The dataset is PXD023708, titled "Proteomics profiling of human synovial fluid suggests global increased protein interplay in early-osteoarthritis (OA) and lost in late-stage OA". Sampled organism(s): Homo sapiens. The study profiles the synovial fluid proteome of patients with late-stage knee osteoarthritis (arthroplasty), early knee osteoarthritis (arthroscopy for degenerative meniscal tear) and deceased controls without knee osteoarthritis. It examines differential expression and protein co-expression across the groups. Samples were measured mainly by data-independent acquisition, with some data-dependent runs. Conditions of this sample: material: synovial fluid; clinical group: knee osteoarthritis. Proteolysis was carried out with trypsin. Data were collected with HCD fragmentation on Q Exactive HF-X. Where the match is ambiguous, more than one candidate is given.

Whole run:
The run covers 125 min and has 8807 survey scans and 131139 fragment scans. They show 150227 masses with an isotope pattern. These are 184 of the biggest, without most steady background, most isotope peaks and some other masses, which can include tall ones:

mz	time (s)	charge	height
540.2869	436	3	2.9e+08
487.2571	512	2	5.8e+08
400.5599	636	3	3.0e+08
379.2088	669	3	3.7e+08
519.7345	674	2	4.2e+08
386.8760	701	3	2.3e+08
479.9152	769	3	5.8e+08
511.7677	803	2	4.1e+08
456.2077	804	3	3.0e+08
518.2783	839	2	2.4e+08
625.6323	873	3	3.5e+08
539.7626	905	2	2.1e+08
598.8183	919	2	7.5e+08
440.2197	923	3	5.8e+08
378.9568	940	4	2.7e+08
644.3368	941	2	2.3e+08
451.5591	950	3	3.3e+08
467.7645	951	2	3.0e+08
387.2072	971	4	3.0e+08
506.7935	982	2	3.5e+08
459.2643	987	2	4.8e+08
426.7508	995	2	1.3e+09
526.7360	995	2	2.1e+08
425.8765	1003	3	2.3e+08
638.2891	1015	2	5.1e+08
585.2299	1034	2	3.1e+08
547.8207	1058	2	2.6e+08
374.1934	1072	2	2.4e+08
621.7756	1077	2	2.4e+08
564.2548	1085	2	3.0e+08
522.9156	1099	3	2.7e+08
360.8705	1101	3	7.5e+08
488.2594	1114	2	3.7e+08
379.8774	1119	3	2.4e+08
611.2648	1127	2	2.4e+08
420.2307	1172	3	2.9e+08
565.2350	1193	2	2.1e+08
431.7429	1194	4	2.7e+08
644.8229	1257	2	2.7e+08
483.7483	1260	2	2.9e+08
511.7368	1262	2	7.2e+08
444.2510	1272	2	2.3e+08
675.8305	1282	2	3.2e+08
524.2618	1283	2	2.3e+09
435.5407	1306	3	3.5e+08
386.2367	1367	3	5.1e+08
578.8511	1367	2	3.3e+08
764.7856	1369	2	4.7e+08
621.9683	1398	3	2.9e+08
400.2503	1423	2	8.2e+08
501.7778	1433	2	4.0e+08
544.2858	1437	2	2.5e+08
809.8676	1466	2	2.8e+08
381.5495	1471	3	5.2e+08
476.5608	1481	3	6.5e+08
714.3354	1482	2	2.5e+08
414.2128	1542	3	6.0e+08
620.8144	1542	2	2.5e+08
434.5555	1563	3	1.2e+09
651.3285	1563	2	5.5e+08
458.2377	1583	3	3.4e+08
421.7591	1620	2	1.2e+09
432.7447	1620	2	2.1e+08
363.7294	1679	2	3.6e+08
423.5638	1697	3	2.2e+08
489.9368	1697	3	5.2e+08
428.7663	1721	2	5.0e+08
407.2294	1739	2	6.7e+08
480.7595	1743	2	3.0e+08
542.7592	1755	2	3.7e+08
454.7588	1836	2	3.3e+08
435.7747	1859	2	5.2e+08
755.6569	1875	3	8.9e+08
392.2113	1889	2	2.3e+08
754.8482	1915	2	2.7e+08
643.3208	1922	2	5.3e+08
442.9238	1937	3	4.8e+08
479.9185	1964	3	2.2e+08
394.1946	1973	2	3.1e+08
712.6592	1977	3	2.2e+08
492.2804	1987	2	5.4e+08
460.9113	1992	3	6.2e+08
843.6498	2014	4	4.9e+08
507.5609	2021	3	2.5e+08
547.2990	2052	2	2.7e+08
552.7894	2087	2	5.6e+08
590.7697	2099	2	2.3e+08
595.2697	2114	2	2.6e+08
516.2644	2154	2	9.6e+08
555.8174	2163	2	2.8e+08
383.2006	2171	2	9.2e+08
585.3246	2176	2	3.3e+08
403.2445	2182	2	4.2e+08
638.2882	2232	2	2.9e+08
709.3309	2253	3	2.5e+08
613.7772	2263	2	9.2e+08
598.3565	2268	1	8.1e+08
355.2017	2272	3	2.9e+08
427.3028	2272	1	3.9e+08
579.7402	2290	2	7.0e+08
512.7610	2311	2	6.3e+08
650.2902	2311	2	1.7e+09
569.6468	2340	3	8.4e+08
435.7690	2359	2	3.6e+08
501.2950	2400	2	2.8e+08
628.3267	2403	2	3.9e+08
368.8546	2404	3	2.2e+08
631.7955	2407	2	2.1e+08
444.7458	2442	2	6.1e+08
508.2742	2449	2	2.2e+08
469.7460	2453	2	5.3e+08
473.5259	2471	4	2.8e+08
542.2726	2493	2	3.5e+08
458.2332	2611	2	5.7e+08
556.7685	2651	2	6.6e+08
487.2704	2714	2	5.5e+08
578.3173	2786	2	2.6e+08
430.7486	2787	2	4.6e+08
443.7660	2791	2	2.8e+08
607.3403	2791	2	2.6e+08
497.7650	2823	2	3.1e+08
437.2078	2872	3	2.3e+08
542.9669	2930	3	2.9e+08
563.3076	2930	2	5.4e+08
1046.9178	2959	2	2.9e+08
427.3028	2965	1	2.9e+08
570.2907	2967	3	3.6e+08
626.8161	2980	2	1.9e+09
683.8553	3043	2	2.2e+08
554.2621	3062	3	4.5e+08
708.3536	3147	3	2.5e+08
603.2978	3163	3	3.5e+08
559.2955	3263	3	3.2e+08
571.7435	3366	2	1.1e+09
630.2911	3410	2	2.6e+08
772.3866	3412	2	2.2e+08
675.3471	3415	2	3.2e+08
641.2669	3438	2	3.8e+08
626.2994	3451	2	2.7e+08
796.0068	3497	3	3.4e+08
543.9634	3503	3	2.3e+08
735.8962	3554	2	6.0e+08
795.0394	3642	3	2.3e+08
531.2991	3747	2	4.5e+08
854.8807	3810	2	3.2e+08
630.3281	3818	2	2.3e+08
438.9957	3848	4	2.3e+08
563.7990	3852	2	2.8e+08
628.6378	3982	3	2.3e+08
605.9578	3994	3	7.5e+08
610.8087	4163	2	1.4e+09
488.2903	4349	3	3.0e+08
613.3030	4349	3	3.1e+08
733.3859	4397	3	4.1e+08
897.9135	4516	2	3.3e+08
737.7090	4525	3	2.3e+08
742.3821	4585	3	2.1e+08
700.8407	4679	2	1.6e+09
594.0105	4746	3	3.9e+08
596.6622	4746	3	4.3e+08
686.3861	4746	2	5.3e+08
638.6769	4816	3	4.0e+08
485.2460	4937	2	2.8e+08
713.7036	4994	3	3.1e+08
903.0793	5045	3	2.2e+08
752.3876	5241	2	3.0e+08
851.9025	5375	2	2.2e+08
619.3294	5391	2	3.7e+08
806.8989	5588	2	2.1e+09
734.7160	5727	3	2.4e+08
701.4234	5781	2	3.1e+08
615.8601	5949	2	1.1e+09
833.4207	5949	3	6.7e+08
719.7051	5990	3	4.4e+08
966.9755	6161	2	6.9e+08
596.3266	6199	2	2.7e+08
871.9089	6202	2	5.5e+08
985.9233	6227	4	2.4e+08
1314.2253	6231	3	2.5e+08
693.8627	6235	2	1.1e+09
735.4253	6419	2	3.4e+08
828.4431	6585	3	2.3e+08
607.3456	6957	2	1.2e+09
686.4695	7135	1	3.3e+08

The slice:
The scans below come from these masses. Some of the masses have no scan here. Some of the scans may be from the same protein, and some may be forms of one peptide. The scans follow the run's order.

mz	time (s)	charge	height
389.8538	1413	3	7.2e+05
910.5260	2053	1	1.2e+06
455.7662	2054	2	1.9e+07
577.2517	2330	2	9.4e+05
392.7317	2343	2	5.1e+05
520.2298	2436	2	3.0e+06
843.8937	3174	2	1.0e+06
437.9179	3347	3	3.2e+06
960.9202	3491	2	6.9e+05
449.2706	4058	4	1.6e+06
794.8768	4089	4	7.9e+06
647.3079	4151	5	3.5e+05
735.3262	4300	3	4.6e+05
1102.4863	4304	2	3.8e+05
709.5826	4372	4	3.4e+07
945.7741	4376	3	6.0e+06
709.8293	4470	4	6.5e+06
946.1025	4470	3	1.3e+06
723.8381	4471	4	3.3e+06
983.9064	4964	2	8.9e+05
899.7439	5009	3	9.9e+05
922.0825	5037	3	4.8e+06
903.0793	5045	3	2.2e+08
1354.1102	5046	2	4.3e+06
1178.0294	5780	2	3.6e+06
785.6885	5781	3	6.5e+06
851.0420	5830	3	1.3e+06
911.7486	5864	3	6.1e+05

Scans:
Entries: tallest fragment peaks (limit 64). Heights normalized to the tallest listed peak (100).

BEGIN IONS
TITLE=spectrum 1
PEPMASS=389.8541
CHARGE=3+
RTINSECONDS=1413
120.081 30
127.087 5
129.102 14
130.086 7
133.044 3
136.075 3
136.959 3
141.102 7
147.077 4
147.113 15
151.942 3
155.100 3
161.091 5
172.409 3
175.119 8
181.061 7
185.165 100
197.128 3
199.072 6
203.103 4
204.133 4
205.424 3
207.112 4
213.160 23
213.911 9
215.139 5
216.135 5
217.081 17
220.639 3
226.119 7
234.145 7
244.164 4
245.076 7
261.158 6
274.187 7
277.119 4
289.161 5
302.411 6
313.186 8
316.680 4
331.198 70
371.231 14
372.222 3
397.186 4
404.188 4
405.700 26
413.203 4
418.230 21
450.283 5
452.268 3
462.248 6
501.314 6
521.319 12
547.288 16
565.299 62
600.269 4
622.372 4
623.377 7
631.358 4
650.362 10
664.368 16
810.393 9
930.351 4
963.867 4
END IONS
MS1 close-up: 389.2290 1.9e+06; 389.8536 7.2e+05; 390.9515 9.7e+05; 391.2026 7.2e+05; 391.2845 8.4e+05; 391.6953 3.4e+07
Peptide candidates:
1. DEIC(+57.02)EAFRK [0.99]
From: Vitamin D-binding protein (GC, P02774)
Fragment annotation: F immonium (120.081), y1-H2O (129.102), y1-NH3 (130.086), C(cam) immonium (133.044), y1 (147.113), a2 (217.081), b2 (245.076), y5-H2O++ (316.680), y6-NH3++ (397.186), y6++ (405.700), y3 (450.283), y4 (521.319), y5 (650.362), y6 (810.393)

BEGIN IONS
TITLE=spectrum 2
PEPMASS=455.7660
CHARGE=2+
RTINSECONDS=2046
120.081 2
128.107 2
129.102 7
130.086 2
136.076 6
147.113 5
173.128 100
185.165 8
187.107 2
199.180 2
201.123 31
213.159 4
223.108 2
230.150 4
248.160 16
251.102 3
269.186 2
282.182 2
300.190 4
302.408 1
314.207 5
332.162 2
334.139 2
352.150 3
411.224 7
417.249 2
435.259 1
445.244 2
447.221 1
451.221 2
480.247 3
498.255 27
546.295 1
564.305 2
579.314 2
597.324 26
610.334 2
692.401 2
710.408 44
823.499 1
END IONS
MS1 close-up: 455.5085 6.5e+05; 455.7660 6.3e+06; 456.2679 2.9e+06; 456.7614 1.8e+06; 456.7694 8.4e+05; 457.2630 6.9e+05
Peptide candidates:
1. SLLVSYTK [0.99]
From: Vitamin D-binding protein (GC, P02774)
Fragment annotation: y1-H2O (129.102), y1-NH3 (130.086), Y immonium (136.076), y1 (147.113), a2 (173.128), internal LV-CO (185.165), internal VS (187.107), b2 (201.123), internal LV (213.159), internal SY-CO (223.108), y2-H2O (230.150), y2 (248.160), internal SY (251.102), internal LVS-H2O (282.182), internal LVS (300.190), b3 (314.207), internal SYT-H2O (334.139), internal SYT (352.150), y3 (411.224), internal VSYT (451.221), y4-H2O (480.247), y4 (498.255), y5-H2O (579.314), y5 (597.324), y6-H2O (692.401), y6 (710.408), y7 (823.499)

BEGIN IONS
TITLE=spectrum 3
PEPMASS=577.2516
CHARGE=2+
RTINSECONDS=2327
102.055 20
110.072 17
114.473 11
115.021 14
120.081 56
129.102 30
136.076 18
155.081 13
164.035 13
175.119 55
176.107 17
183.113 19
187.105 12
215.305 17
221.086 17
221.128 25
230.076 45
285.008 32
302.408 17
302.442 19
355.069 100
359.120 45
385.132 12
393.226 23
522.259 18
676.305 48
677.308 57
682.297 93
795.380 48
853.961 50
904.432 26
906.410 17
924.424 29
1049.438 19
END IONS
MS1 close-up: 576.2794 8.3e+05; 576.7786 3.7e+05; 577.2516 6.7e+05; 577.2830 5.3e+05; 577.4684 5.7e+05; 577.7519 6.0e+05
Peptide candidates:
1. NDEIC(+57.02)EAFR [0.99]
From: Vitamin D-binding protein (GC, P02774)
Fragment annotation: E immonium (102.055), F immonium (120.081), y1 (175.119), b2 (230.076), b3 (359.120), y3 (393.226), y5 (682.297), y6 (795.380), y7-H2O (906.410), y7 (924.424)

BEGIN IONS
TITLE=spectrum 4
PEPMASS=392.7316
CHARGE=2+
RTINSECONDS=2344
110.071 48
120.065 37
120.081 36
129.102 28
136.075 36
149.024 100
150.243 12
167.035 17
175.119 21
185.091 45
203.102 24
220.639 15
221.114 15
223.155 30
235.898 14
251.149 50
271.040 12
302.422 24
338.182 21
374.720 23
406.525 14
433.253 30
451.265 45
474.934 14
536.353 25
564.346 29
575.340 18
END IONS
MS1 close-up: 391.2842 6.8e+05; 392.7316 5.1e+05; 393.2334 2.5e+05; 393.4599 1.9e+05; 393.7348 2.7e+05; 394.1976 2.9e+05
Peptide candidates:
1. HLSLLTT [0.99]
From: Vitamin D-binding protein (GC, P02774)
Fragment annotation: H immonium (110.071), y1 (120.065), y2-H2O (203.102), y2 (221.114), a2 (223.155), b2 (251.149), b3 (338.182), b4-H2O (433.253), b4 (451.265), a5 (536.353), b5 (564.346)

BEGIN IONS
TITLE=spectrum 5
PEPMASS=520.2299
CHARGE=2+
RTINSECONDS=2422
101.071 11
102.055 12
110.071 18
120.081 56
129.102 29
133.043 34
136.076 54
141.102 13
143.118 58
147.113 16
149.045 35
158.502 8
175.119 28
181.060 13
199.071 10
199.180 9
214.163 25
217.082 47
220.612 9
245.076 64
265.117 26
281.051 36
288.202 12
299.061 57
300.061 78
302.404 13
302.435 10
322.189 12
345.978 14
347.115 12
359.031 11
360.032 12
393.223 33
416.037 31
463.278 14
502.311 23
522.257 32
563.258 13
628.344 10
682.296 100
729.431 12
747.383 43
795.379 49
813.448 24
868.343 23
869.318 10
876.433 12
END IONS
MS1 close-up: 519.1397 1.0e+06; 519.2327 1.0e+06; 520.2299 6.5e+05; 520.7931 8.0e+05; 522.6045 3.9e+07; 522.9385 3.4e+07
Relative to scan 3, this peptide measures about 114.04 Da lighter. Recurring here: that scan's y1, y3, y5 and y6. Shifted by that mass: that scan's b3 to 245.076 (b2 here).
Peptide candidates:
1. DEIC(+57.02)EAFR [0.99]
From: Vitamin D-binding protein (GC, P02774)
Fragment annotation: E immonium (102.055), F immonium (120.081), C(cam) immonium (133.043), y1 (175.119), a2 (217.082), b2 (245.076), y2 (322.189), y3 (393.223), y5 (682.296), y6 (795.379)

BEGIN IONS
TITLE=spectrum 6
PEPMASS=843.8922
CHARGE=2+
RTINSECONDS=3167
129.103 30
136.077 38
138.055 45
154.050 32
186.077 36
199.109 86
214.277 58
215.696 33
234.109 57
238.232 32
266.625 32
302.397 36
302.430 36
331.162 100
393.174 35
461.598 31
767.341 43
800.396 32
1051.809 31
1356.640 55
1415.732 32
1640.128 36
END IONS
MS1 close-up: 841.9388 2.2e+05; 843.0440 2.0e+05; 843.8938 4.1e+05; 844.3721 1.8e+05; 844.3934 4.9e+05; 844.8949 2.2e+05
Peptide candidates:
1. HQPQEFPTYVEPTN [0.60]
2. something else [0.40]
From: Vitamin D-binding protein (GC, P02774), if the peptide is right
Fragment annotation: Y immonium (136.077), y2 (234.109), y3 (331.162), b6 (767.341), b11 (1356.640)

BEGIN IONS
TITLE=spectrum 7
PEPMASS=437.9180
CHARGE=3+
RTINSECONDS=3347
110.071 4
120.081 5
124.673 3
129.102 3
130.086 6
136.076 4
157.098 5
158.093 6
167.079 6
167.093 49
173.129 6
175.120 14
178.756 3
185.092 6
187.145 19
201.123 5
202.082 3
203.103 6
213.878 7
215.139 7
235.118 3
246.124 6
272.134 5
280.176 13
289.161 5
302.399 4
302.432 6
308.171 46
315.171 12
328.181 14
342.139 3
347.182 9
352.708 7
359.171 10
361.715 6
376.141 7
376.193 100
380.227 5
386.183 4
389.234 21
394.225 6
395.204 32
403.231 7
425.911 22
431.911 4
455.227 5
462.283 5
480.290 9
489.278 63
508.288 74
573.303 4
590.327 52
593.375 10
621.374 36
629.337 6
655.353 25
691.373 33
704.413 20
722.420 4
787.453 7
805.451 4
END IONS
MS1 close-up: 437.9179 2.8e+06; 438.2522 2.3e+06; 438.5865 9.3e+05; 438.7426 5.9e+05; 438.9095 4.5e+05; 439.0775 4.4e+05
Peptide candidates:
1. H(+57.02)LSLLTTLSNR [0.70]
2. something else [0.30]
From: Vitamin D-binding protein (GC, P02774), if the peptide is right
Fragment annotation: H immonium (110.071), y1-NH3 (158.093), a1 (167.093), internal LS-CO (173.129), y1 (175.120), internal TT-H2O (185.092), internal LT-CO (187.145), internal LS (201.123), internal SN (202.082), internal TT (203.103), internal LT (215.139), y2-NH3 (272.134), a2 (280.176), y2 (289.161), b2 (308.171), b6-H2O++ (352.708), y3-NH3 (359.171), b6++ (361.715), y3 (376.193), b3 (395.204), b7-H2O++ (403.231), precursor-H2O+++ (431.911), a4 (480.290), y4 (489.278), b4 (508.288), y5-NH3 (573.303), y5 (590.327), a5 (593.375), b5 (621.374), y6 (691.373), b6-H2O (704.413), b6 (722.420), b7-H2O (805.451)

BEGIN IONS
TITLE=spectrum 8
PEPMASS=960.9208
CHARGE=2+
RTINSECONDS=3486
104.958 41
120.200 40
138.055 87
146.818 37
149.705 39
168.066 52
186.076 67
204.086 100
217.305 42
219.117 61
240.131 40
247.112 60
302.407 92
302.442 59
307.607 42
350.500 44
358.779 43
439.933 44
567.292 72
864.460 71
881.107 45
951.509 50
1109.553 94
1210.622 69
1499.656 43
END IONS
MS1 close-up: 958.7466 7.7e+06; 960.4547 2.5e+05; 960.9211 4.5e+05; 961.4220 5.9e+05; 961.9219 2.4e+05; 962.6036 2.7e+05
Peptide candidates:
1. M(+15.99)VGSC(+57.02)C(+57.02)TSASPTVC(+57.02)FLK [0.90]
From: Vitamin D-binding protein (GC, P02774)
Fragment annotation: a2 (219.117), b2 (247.112), y4 (567.292), y7 (864.460), y8 (951.509), y10 (1109.553), y11 (1210.622)

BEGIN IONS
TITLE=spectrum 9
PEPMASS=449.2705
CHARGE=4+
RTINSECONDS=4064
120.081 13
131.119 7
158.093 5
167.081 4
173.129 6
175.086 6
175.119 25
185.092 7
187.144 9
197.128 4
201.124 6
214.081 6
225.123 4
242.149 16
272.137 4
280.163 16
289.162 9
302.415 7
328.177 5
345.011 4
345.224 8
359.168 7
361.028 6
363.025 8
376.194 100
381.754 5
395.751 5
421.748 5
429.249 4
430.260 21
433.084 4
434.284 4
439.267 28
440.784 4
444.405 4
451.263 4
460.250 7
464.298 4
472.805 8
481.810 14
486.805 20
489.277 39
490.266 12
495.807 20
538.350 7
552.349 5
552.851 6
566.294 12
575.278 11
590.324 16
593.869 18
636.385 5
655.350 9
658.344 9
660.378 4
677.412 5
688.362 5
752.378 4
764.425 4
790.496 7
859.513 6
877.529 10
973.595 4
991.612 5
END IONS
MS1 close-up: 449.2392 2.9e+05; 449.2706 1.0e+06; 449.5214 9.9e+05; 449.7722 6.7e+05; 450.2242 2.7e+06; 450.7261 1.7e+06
Peptide candidates:
1. LQLK(+57.02)HLSLLTTLSNR [0.45]
2. LQLKH(+57.02)LSLLTTLSNR [0.30]
3. something else [0.25]
Too few site-determining ions to place the modification firmly.
From: Vitamin D-binding protein (GC, P02774), if the peptide is right
Fragment annotation under the best match: y1-NH3 (158.093), internal LS-CO (173.129), y1 (175.119), internal LS (201.124), b2-NH3 (225.123), b2 (242.149), y2-NH3 (272.137), y2 (289.162), y3-NH3 (359.168), y3 (376.194), b6++ (395.751), b7-H2O++ (430.260), b7++ (439.267), internal HLSL (451.263), b8-H2O++ (486.805), y4 (489.277), b8++ (495.807), b9++ (552.349), b9++ 13C (552.851), y5 (590.324), b10-H2O++ (593.869), b5-NH3 (660.378), b5 (677.412), b6 (790.496), b7-H2O (859.513), b7 (877.529), b8-NH3 (973.595)

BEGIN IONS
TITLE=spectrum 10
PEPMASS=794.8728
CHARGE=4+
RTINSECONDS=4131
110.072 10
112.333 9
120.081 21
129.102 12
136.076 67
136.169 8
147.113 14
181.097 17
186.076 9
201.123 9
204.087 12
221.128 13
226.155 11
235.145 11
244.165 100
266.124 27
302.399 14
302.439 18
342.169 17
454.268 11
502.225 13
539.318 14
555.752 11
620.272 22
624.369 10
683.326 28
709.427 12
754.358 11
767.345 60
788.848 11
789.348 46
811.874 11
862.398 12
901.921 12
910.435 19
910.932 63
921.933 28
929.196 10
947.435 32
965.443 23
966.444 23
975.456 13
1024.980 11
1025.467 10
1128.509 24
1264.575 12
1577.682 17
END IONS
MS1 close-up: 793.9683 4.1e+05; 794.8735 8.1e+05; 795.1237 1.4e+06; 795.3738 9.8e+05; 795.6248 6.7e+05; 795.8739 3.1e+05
Peptide candidates:
1. HQPQEFPTYVEPTN(+0.98)DEIC(+57.02)EAFRKDPK [0.85]
2. something else [0.15]
From: Vitamin D-binding protein (GC, P02774)
Fragment annotation: H immonium (110.072), F immonium (120.081), y1-H2O (129.102), Y immonium (136.076), y1 (147.113), y2-H2O (226.155), y4-H2O++ (235.145), y2 (244.165), b2 (266.124), y3-NH3 (342.169), internal PQEF (502.225), b9-H2O++ (555.752), b5 (620.272), y12++ (754.358), b6 (767.345), y13++ (811.874), y14++ (862.398), y15-H2O++ (901.921), y15++ (910.932), b8-H2O (947.435), b8 (965.443), y16-H2O++ (966.444), y16++ (975.456), y17++ (1024.980), b9 (1128.509)

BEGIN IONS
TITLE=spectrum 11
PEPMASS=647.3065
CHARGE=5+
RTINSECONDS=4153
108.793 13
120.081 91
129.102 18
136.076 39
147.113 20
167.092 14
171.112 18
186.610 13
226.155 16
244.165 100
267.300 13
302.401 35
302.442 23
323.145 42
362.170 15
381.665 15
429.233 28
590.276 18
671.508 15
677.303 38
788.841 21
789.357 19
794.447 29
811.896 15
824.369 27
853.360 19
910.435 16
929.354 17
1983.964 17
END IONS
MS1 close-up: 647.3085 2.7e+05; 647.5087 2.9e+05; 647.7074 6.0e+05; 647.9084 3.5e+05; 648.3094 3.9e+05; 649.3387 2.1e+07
Peptide candidates:
1. H(+57.02)QPQEFPTYVEPTNDEIC(+57.02)EAFRKDPK [0.25]
2. (+57.02)-HQPQEFPTYVEPTNDEIC(+57.02)EAFRKDPK [0.10]
3. something else [0.65]
Too few site-determining ions to place the modification firmly.
From: Vitamin D-binding protein (GC, P02774), if the peptide is right
Fragment annotation under the best match: F immonium (120.081), y1-H2O (129.102), Y immonium (136.076), y1 (147.113), a1 (167.092), y2-H2O (226.155), y2 (244.165), b2 (323.145), internal PTY (362.170), b5 (677.303), b6 (824.369), y15++ (910.435)

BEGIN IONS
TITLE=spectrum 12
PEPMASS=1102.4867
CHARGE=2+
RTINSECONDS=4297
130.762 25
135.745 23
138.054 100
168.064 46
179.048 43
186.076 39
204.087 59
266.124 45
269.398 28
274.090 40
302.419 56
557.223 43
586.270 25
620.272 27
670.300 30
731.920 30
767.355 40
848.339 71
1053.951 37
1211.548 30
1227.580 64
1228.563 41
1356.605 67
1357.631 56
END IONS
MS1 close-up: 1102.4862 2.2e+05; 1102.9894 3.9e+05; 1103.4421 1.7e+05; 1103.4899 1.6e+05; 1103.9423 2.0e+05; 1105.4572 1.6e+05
Compared with scan 10, the neutral mass is about 972.50 Da lighter. The peaks in common include that scan's b2, b5 and b6.
Peptide candidates:
1. HQPQEFPTYVEPTNDEIC(+57.02) [0.90]
From: Vitamin D-binding protein (GC, P02774)
Fragment annotation: y1 (179.048), b2 (266.124), b5 (620.272), b11-NH3++ (670.300), b6 (767.355), y7 (848.339), b10 (1227.580), b11 (1356.605)

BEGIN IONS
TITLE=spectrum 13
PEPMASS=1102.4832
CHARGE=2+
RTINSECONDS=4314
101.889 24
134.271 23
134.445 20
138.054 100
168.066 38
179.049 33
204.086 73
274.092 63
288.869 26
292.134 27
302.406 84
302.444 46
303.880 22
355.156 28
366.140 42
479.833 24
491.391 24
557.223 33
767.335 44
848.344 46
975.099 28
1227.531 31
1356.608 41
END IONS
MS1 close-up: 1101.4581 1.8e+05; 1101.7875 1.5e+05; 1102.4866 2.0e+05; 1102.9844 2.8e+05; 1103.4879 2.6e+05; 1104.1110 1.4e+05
Same precursor as scan 12 and at about the same time. Shared peaks include scan 12's b11, y1 and y7.
Peptide candidates:
1. HQPQEFPTYVEPTNDEIC(+57.02) [0.60]
2. something else [0.40]
From: Vitamin D-binding protein (GC, P02774), if the peptide is right
Fragment annotation: y1 (179.049), y2 (292.134), internal PTNDE (557.223), b6 (767.335), y7 (848.344), b11 (1356.608)

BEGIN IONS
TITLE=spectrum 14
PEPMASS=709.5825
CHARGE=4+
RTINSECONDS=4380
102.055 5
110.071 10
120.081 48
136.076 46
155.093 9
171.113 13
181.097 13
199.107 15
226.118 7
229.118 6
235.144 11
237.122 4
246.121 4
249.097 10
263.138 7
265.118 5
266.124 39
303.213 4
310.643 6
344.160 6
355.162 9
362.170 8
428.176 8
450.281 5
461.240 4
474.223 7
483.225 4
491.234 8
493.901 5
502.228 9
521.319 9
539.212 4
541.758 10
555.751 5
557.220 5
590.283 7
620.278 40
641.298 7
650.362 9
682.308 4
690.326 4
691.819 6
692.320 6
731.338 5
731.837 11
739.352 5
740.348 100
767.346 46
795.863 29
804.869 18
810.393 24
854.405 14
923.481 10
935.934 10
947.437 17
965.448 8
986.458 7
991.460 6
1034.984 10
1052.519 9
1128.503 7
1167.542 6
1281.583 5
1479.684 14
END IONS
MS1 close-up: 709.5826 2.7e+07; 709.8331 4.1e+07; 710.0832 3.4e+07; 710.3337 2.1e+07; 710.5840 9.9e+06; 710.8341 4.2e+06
Against scan 12, the neutral mass is about 631.34 Da heavier. The peaks in common include that scan's b2, b5 and b6. Moved by the same mass: that scan's y1 to 810.393 (y6 here), y7 to 1479.684 (y12 here).
Peptide candidates:
1. HQPQEFPTYVEPTNDEIC(+57.02)EAFRK [0.99]
From: Vitamin D-binding protein (GC, P02774)
Fragment annotation: E immonium (102.055), H immonium (110.071), F immonium (120.081), Y immonium (136.076), internal PT-CO (171.113), internal PT-H2O (181.097), internal PT (199.107), internal QP (226.118), internal VE (229.118), internal YV-CO (235.144), internal TY-CO (237.122), b4++ (246.121), b2-NH3 (249.097), internal YV (263.138), internal TY (265.118), b2 (266.124), y2 (303.213), b5++ (310.643), internal PTY-H2O (344.160), internal PQE (355.162), internal PTY (362.170), internal PTND (428.176), y3 (450.281), internal PTYV (461.240), b8-H2O++ (474.223), b8++ (483.225), b4 (491.234), y12+++ (493.901), internal PQEF (502.228), y4 (521.319), b9-H2O++ (555.751), internal PTNDE (557.220), internal PTYVE (590.283), b5 (620.278), y10++ (641.298), y5 (650.362), y17+++ (690.326), y11++ (691.819), y11++ 13C (692.320), y12-H2O++ (731.338), y12-NH3++ (731.837), y18+++ (739.352), y12++ (740.348), b6 (767.346), y13-H2O++ (795.863), y13++ (804.869), y6 (810.393), y14++ (854.405), y7 (923.481), y15++ (935.934), b8-H2O (947.437), b8 (965.448), y16++ (986.458), y17++ (1034.984), y8 (1052.519), b9 (1128.503), y9 (1167.542), y10 (1281.583), y12 (1479.684)

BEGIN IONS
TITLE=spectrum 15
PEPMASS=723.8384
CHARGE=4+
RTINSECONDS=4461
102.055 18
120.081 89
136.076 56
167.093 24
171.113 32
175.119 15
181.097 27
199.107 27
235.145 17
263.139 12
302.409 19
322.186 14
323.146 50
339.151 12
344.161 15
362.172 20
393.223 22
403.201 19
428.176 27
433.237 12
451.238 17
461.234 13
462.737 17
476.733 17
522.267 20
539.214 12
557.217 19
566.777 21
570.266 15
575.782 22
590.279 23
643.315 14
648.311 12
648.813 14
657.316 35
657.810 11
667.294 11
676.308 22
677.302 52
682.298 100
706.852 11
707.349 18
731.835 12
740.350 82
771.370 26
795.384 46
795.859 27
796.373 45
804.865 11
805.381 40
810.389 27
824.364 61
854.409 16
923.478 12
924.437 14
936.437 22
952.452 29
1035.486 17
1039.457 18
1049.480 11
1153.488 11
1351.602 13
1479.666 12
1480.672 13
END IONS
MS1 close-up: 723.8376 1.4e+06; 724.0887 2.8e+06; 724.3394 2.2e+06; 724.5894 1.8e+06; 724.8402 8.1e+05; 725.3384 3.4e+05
Peptide candidates:
1. H(+57.02)QPQEFPTYVEPTNDEIC(+57.02)EAFRK [0.35]
2. (+57.02)-HQPQEFPTYVEPTNDEIC(+57.02)EAFRK [0.05]
3. something else [0.60]
Too few site-determining ions to place the modification firmly.
From: Vitamin D-binding protein (GC, P02774), if the peptide is right
Fragment annotation under the best match: E immonium (102.055), F immonium (120.081), Y immonium (136.076), a1 (167.093), b2 (323.146), b5++ (339.151), internal PTY-H2O (344.161), internal PTY (362.172), internal PTND (428.176), internal PTYV (461.234), internal PTNDE (557.217), internal PTYVE (590.279), b5 (677.302), y12-NH3++ (731.835), y12++ (740.350), y13-H2O++ (795.859), a6 (796.373), y13++ (804.865), y6 (810.389), b6 (824.364), y14++ (854.409), y7 (923.478), y8-NH3 (1035.486), y12 (1479.666), y12 13C (1480.672)

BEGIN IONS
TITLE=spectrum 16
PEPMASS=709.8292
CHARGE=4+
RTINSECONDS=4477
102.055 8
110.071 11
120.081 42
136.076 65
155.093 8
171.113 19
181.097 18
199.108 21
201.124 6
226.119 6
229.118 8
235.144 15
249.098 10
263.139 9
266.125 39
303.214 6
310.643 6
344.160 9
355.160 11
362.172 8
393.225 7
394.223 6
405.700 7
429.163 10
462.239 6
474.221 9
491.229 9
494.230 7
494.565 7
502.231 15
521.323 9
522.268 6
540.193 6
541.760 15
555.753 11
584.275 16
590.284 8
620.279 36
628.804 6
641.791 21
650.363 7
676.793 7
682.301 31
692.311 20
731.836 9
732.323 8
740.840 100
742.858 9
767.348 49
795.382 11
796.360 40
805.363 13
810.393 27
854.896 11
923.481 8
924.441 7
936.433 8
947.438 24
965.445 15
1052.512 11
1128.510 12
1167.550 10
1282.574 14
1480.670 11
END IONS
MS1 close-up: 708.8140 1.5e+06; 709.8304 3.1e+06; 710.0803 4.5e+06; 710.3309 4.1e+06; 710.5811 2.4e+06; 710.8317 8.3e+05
Against scan 14, this peptide measures about 0.99 Da heavier. Recurring here: scan 14's b9, y2, y4, y5, y6, y7, y8 and y9. Moved by the same mass, divided by the ion's charge: scan 14's y10 to 1282.574, y10++ to 641.791, y11++ to 692.311, y12 to 1480.670, y12++ to 740.840.
Peptide candidates:
1. HQPQEFPTYVEPTN(+0.98)DEIC(+57.02)EAFRK [0.99]
From: Vitamin D-binding protein (GC, P02774)
Fragment annotation: E immonium (102.055), H immonium (110.071), F immonium (120.081), Y immonium (136.076), internal PT-CO (171.113), internal PT-H2O (181.097), internal PT (199.108), internal VE-CO (201.124), internal QP (226.119), internal VE (229.118), internal YV-CO (235.144), b2-NH3 (249.098), internal YV (263.139), b2 (266.125), y2 (303.214), b5++ (310.643), internal PTY-H2O (344.160), internal PQE (355.160), internal PTY (362.172), y6++ (405.700), internal PTN(+0.98)D (429.163), y7++ (462.239), b8-H2O++ (474.221), y12+++ (494.230), y12+++ 13C (494.565), internal PQEF (502.231), y4 (521.323), b9-H2O++ (555.753), y9++ (584.275), internal PTYVE (590.284), b5 (620.279), y10++ (641.791), y5 (650.363), y11++ (692.311), y12-H2O++ (731.836), y12-NH3++ (732.323), y12++ (740.840), b6 (767.348), y13-H2O++ (796.360), y13++ (805.363), y6 (810.393), y14++ (854.896), y7 (923.481), y15++ (936.433), b8-H2O (947.438), b8 (965.445), y8 (1052.512), b9 (1128.510), y9 (1167.550), y10 (1282.574), y12 (1480.670)

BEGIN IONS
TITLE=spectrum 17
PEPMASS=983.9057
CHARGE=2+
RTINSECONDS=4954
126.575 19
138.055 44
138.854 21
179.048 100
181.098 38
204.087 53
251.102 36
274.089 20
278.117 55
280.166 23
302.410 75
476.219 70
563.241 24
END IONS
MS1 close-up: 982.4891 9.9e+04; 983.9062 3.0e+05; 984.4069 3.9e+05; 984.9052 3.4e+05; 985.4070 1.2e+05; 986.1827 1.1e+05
Peptide candidates:
1. SYLSMVGSC(+57.02)C(+57.02)TSASPTVC(+57.02) [0.90]
From: Vitamin D-binding protein (GC, P02774)
Fragment annotation: y1 (179.048), b2 (251.102), y2 (278.117), y4 (476.219), y5 (563.241)

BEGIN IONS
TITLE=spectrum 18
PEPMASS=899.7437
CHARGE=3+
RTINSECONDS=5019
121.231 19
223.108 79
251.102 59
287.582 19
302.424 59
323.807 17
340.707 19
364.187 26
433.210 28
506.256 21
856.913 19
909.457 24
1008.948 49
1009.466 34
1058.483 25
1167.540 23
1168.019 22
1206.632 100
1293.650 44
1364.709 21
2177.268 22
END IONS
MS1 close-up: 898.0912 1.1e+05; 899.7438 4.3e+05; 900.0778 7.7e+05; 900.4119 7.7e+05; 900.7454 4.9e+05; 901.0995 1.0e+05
Peptide candidates:
1. SYLSMVGSC(+57.02)C(+57.02)TSASPTVC(+57.02)FLK(+57.02)ER [0.35]
2. something else [0.65]
From: Vitamin D-binding protein (GC, P02774), if the peptide is right
Fragment annotation: a2 (223.108), b2 (251.102), b3 (364.187), b4-H2O (433.210), y14++ (856.913), y6 (909.457), y17++ (1008.948), y18++ (1058.483), y20++ (1167.540), y9 (1206.632), y10 (1293.650), y11 (1364.709)

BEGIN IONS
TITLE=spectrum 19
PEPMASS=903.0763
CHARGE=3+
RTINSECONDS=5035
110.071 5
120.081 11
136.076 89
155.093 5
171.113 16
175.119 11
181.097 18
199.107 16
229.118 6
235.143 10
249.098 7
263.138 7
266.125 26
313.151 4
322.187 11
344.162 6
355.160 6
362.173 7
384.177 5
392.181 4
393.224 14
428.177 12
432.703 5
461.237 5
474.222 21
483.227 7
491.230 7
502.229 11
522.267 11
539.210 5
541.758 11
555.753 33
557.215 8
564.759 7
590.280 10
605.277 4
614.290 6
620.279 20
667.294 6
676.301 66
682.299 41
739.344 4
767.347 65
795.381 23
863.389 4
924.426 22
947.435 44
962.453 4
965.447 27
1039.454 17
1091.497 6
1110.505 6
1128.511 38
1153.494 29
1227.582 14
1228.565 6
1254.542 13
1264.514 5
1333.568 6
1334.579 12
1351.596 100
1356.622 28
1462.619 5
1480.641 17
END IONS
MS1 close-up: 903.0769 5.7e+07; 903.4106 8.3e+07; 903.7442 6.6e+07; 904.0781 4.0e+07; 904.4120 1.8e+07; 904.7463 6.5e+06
Relative to scan 14, this peptide measures about 128.09 Da lighter. Shared peaks include scan 14's b2, b5, b6, b8, b8++ and b9. Moved by the same mass: scan 14's y2 to 175.119 (y1 here), y3 to 322.187 (y2 here), y4 to 393.224 (y3 here), y5 to 522.267 (y4 here), y6 to 682.299 (y5 here).
Peptide candidates:
1. HQPQEFPTYVEPTNDEIC(+57.02)EAFR [0.99]
From: Vitamin D-binding protein (GC, P02774)
Fragment annotation: H immonium (110.071), F immonium (120.081), Y immonium (136.076), internal PT-CO (171.113), y1 (175.119), internal PT-H2O (181.097), internal PT (199.107), internal VE (229.118), internal YV-CO (235.143), b2-NH3 (249.098), internal YV (263.138), b2 (266.125), internal PTN (313.151), y2 (322.187), internal PTY-H2O (344.162), internal PQE (355.160), internal PTY (362.173), b6++ (384.177), internal YVE (392.181), y3 (393.224), internal PTND (428.177), b7++ (432.703), internal PTYV (461.237), b8-H2O++ (474.222), b8++ (483.227), internal PQEF (502.229), y4 (522.267), b9-H2O++ (555.753), b9++ (564.759), internal PTYVE (590.280), b10++ (614.290), b5 (620.279), y11-H2O++ (667.294), y11++ (676.301), y5 (682.299), b6 (767.347), y6 (795.381), y7 (924.426), b8-H2O (947.435), b8 (965.447), y8 (1039.454), b9-H2O (1110.505), b9 (1128.511), y9 (1153.494), b10 (1227.582), y10 (1254.542), y11-NH3 (1334.579), y11 (1351.596), b11 (1356.622), y12-H2O (1462.619), y12 (1480.641)

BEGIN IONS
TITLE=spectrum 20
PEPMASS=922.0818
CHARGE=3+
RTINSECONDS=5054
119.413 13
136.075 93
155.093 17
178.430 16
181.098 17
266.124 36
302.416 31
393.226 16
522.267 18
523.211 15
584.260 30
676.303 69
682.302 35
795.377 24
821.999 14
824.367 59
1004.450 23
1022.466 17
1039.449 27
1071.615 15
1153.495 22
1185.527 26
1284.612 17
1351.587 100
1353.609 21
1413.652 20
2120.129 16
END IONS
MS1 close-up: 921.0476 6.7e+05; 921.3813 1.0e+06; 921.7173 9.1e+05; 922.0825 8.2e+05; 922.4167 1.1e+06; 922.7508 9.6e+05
Against scan 19, the neutral mass is about 57.02 Da heavier. The peaks in common include scan 19's y3, y4, y5, y6, y8, y9, y11 and y11++. Moved by the same mass: scan 19's b6 to 824.367, b8 to 1022.466, b9 to 1185.527, b10 to 1284.612, b11 to 1413.652.
Peptide candidates:
1. HQPQE(+57.02)FPTYVEPTNDEIC(+57.02)EAFR [0.65]
2. something else [0.35]
From: Vitamin D-binding protein (GC, P02774), if the peptide is right
Fragment annotation: Y immonium (136.075), b2 (266.124), y3 (393.226), y4 (522.267), b9-H2O++ (584.260), y11++ (676.303), y5 (682.302), y6 (795.377), b6 (824.367), b8-H2O (1004.450), b8 (1022.466), y8 (1039.449), y9 (1153.495), b9 (1185.527), b10 (1284.612), y11 (1351.587), b11 (1413.652)

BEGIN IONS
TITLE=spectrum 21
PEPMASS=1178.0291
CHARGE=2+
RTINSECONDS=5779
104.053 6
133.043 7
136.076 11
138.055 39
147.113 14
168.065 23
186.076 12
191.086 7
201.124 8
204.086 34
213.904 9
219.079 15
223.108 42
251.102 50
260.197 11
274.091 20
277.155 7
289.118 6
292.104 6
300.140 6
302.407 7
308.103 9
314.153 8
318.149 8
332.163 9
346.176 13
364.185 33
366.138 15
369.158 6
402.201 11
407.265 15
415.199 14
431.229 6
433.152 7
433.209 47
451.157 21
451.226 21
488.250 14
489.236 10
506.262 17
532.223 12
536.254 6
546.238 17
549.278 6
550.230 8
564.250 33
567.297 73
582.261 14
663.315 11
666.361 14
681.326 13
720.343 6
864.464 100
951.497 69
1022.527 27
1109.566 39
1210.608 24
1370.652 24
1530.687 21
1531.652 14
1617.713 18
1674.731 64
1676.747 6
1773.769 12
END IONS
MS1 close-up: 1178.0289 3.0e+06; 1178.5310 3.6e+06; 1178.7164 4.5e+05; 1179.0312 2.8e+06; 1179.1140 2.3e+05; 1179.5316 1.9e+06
Relative to scan 17, the neutral mass is about 388.25 Da heavier. The peaks in common include scan 17's b2. Shifted by that mass: that scan's y1 to 567.297 (y4 here), y2 to 666.361 (y5 here), y4 to 864.464 (y7 here), y5 to 951.497 (y8 here).
Peptide candidates:
1. SYLSMVGSC(+57.02)C(+57.02)TSASPTVC(+57.02)FLK [0.99]
From: Vitamin D-binding protein (GC, P02774)
Fragment annotation: M immonium (104.053), C(cam) immonium (133.043), Y immonium (136.076), y1 (147.113), internal SM-CO (191.086), internal LS (201.124), internal SM (219.079), a2 (223.108), b2 (251.102), y2 (260.197), internal YL (277.155), internal SMV-H2O (300.140), internal LSM-H2O (314.153), internal SMV (318.149), internal LSM (332.163), b3-H2O (346.176), b3 (364.185), y3 (407.265), internal LSMV (431.229), b4-H2O (433.209), b4 (451.226), b5-H2O (564.250), y4 (567.297), b5 (582.261), b6-H2O (663.315), y5 (666.361), b6 (681.326), b7-H2O (720.343), y7 (864.464), y8 (951.497), y9 (1022.527), y10 (1109.566), y11 (1210.608), y12 (1370.652), y13 (1530.687), y14 (1617.713), y15 (1674.731), y16 (1773.769)

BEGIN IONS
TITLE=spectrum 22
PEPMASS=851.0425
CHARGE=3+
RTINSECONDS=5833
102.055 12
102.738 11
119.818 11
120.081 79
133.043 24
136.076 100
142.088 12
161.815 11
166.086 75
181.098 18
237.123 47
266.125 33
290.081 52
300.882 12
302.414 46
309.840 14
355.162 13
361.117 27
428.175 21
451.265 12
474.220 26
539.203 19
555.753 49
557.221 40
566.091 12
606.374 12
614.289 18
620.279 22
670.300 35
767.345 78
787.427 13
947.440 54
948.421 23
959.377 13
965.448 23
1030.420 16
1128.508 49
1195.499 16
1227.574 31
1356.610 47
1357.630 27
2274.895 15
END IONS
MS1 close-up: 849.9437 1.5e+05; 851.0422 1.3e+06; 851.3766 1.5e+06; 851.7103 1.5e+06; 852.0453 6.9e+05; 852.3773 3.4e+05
Compared with scan 19, this peptide measures about 156.10 Da lighter. The peaks in common include that scan's b2, b5, b6, b8, b9, b10, b10++ and b11. Moved by the same mass: that scan's y2 to 166.086 (y1 here), y3 to 237.123 (y2 here), y11 to 1195.499 (y10 here).
Peptide candidates:
1. HQPQEFPTYVEPTNDEIC(+57.02)EAF [0.90]
From: Vitamin D-binding protein (GC, P02774)
Fragment annotation: E immonium (102.055), F immonium (120.081), C(cam) immonium (133.043), Y immonium (136.076), y1 (166.086), y2 (237.123), b2 (266.125), internal C(+57.02)E (290.081), internal PQE (355.162), internal C(+57.02)EA (361.117), internal PTND (428.175), b8-H2O++ (474.220), b9-H2O++ (555.753), internal PTNDE (557.221), b10++ (614.289), b5 (620.279), b11-NH3++ (670.300), b6 (767.345), b8-H2O (947.440), b8-NH3 (948.421), b8 (965.448), b9 (1128.508), y10 (1195.499), b10 (1227.574), b11 (1356.610)

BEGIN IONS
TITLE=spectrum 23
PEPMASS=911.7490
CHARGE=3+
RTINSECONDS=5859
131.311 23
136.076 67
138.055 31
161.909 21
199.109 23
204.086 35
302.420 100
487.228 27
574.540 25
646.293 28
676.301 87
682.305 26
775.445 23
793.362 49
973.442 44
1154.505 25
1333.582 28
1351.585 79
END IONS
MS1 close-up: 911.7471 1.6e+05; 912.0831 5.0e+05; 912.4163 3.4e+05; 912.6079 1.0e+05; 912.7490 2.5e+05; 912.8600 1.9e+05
Peptide candidates:
1. (+26.02)-HQPQEFPTYVEPTNDEIC(+57.02)EAFR [0.40]
2. something else [0.60]
From: Vitamin D-binding protein (GC, P02774), if the peptide is right
Fragment annotation: Y immonium (136.076), internal PT (199.109), b8-H2O++ (487.228), b5 (646.293), y11++ (676.301), y5 (682.305), b6 (793.362), b8-H2O (973.442), b9 (1154.505), y11-H2O (1333.582), y11 (1351.585)

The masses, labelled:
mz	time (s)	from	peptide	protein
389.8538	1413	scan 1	DEIC(+57.02)EAFRK	GC
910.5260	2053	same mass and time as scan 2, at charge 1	SLLVSYTK	GC
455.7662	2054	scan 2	SLLVSYTK	GC
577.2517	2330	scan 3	NDEIC(+57.02)EAFR	GC
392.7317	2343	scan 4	HLSLLTT	GC
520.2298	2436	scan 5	DEIC(+57.02)EAFR	GC
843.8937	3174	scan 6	HQPQEFPTYVEPTN (uncertain)	GC, if the peptide is right
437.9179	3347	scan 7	H(+57.02)LSLLTTLSNR (uncertain)	GC, if the peptide is right
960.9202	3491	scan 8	M(+15.99)VGSC(+57.02)C(+57.02)TSASPTVC(+57.02)FLK	GC
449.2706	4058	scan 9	LQLK(+57.02)HLSLLTTLSNR (only a guess)	GC, if the peptide is right
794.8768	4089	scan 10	HQPQEFPTYVEPTN(+0.98)DEIC(+57.02)EAFRKDPK	GC
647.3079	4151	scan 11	H(+57.02)QPQEFPTYVEPTNDEIC(+57.02)EAFRKDPK (only a guess)	GC, if the peptide is right
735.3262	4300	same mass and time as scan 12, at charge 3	HQPQEFPTYVEPTNDEIC(+57.02)	GC
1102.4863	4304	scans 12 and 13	HQPQEFPTYVEPTNDEIC(+57.02)	GC
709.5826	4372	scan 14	HQPQEFPTYVEPTNDEIC(+57.02)EAFRK	GC
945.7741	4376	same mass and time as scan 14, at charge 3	HQPQEFPTYVEPTNDEIC(+57.02)EAFRK	GC
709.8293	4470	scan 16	HQPQEFPTYVEPTN(+0.98)DEIC(+57.02)EAFRK	GC
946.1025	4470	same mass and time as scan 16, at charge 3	HQPQEFPTYVEPTN(+0.98)DEIC(+57.02)EAFRK	GC
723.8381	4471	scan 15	H(+57.02)QPQEFPTYVEPTNDEIC(+57.02)EAFRK (only a guess)	GC, if the peptide is right
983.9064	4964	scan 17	SYLSMVGSC(+57.02)C(+57.02)TSASPTVC(+57.02)	GC
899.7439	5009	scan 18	SYLSMVGSC(+57.02)C(+57.02)TSASPTVC(+57.02)FLK(+57.02)ER (only a guess)	GC, if the peptide is right
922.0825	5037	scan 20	HQPQE(+57.02)FPTYVEPTNDEIC(+57.02)EAFR (uncertain)	GC, if the peptide is right
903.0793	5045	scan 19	HQPQEFPTYVEPTNDEIC(+57.02)EAFR	GC
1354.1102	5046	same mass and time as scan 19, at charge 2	HQPQEFPTYVEPTNDEIC(+57.02)EAFR	GC
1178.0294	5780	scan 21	SYLSMVGSC(+57.02)C(+57.02)TSASPTVC(+57.02)FLK	GC
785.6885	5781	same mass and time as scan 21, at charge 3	SYLSMVGSC(+57.02)C(+57.02)TSASPTVC(+57.02)FLK	GC
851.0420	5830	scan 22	HQPQEFPTYVEPTNDEIC(+57.02)EAF	GC
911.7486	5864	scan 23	(+26.02)-HQPQEFPTYVEPTNDEIC(+57.02)EAFR (only a guess)	GC, if the peptide is right

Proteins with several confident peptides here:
- Scans 1, 2, 3, 4, 5, 8, 10, 12, 14, 16, 17, 19, 21 and 22: 13 peptides of Vitamin D-binding protein (GC, P02774). These scans cover residues 128-153, 173-201 and 208-214 of its 474 residues. Scans 6, 7, 9, 11, 13, 15, 18, 20 and 23 may belong here too.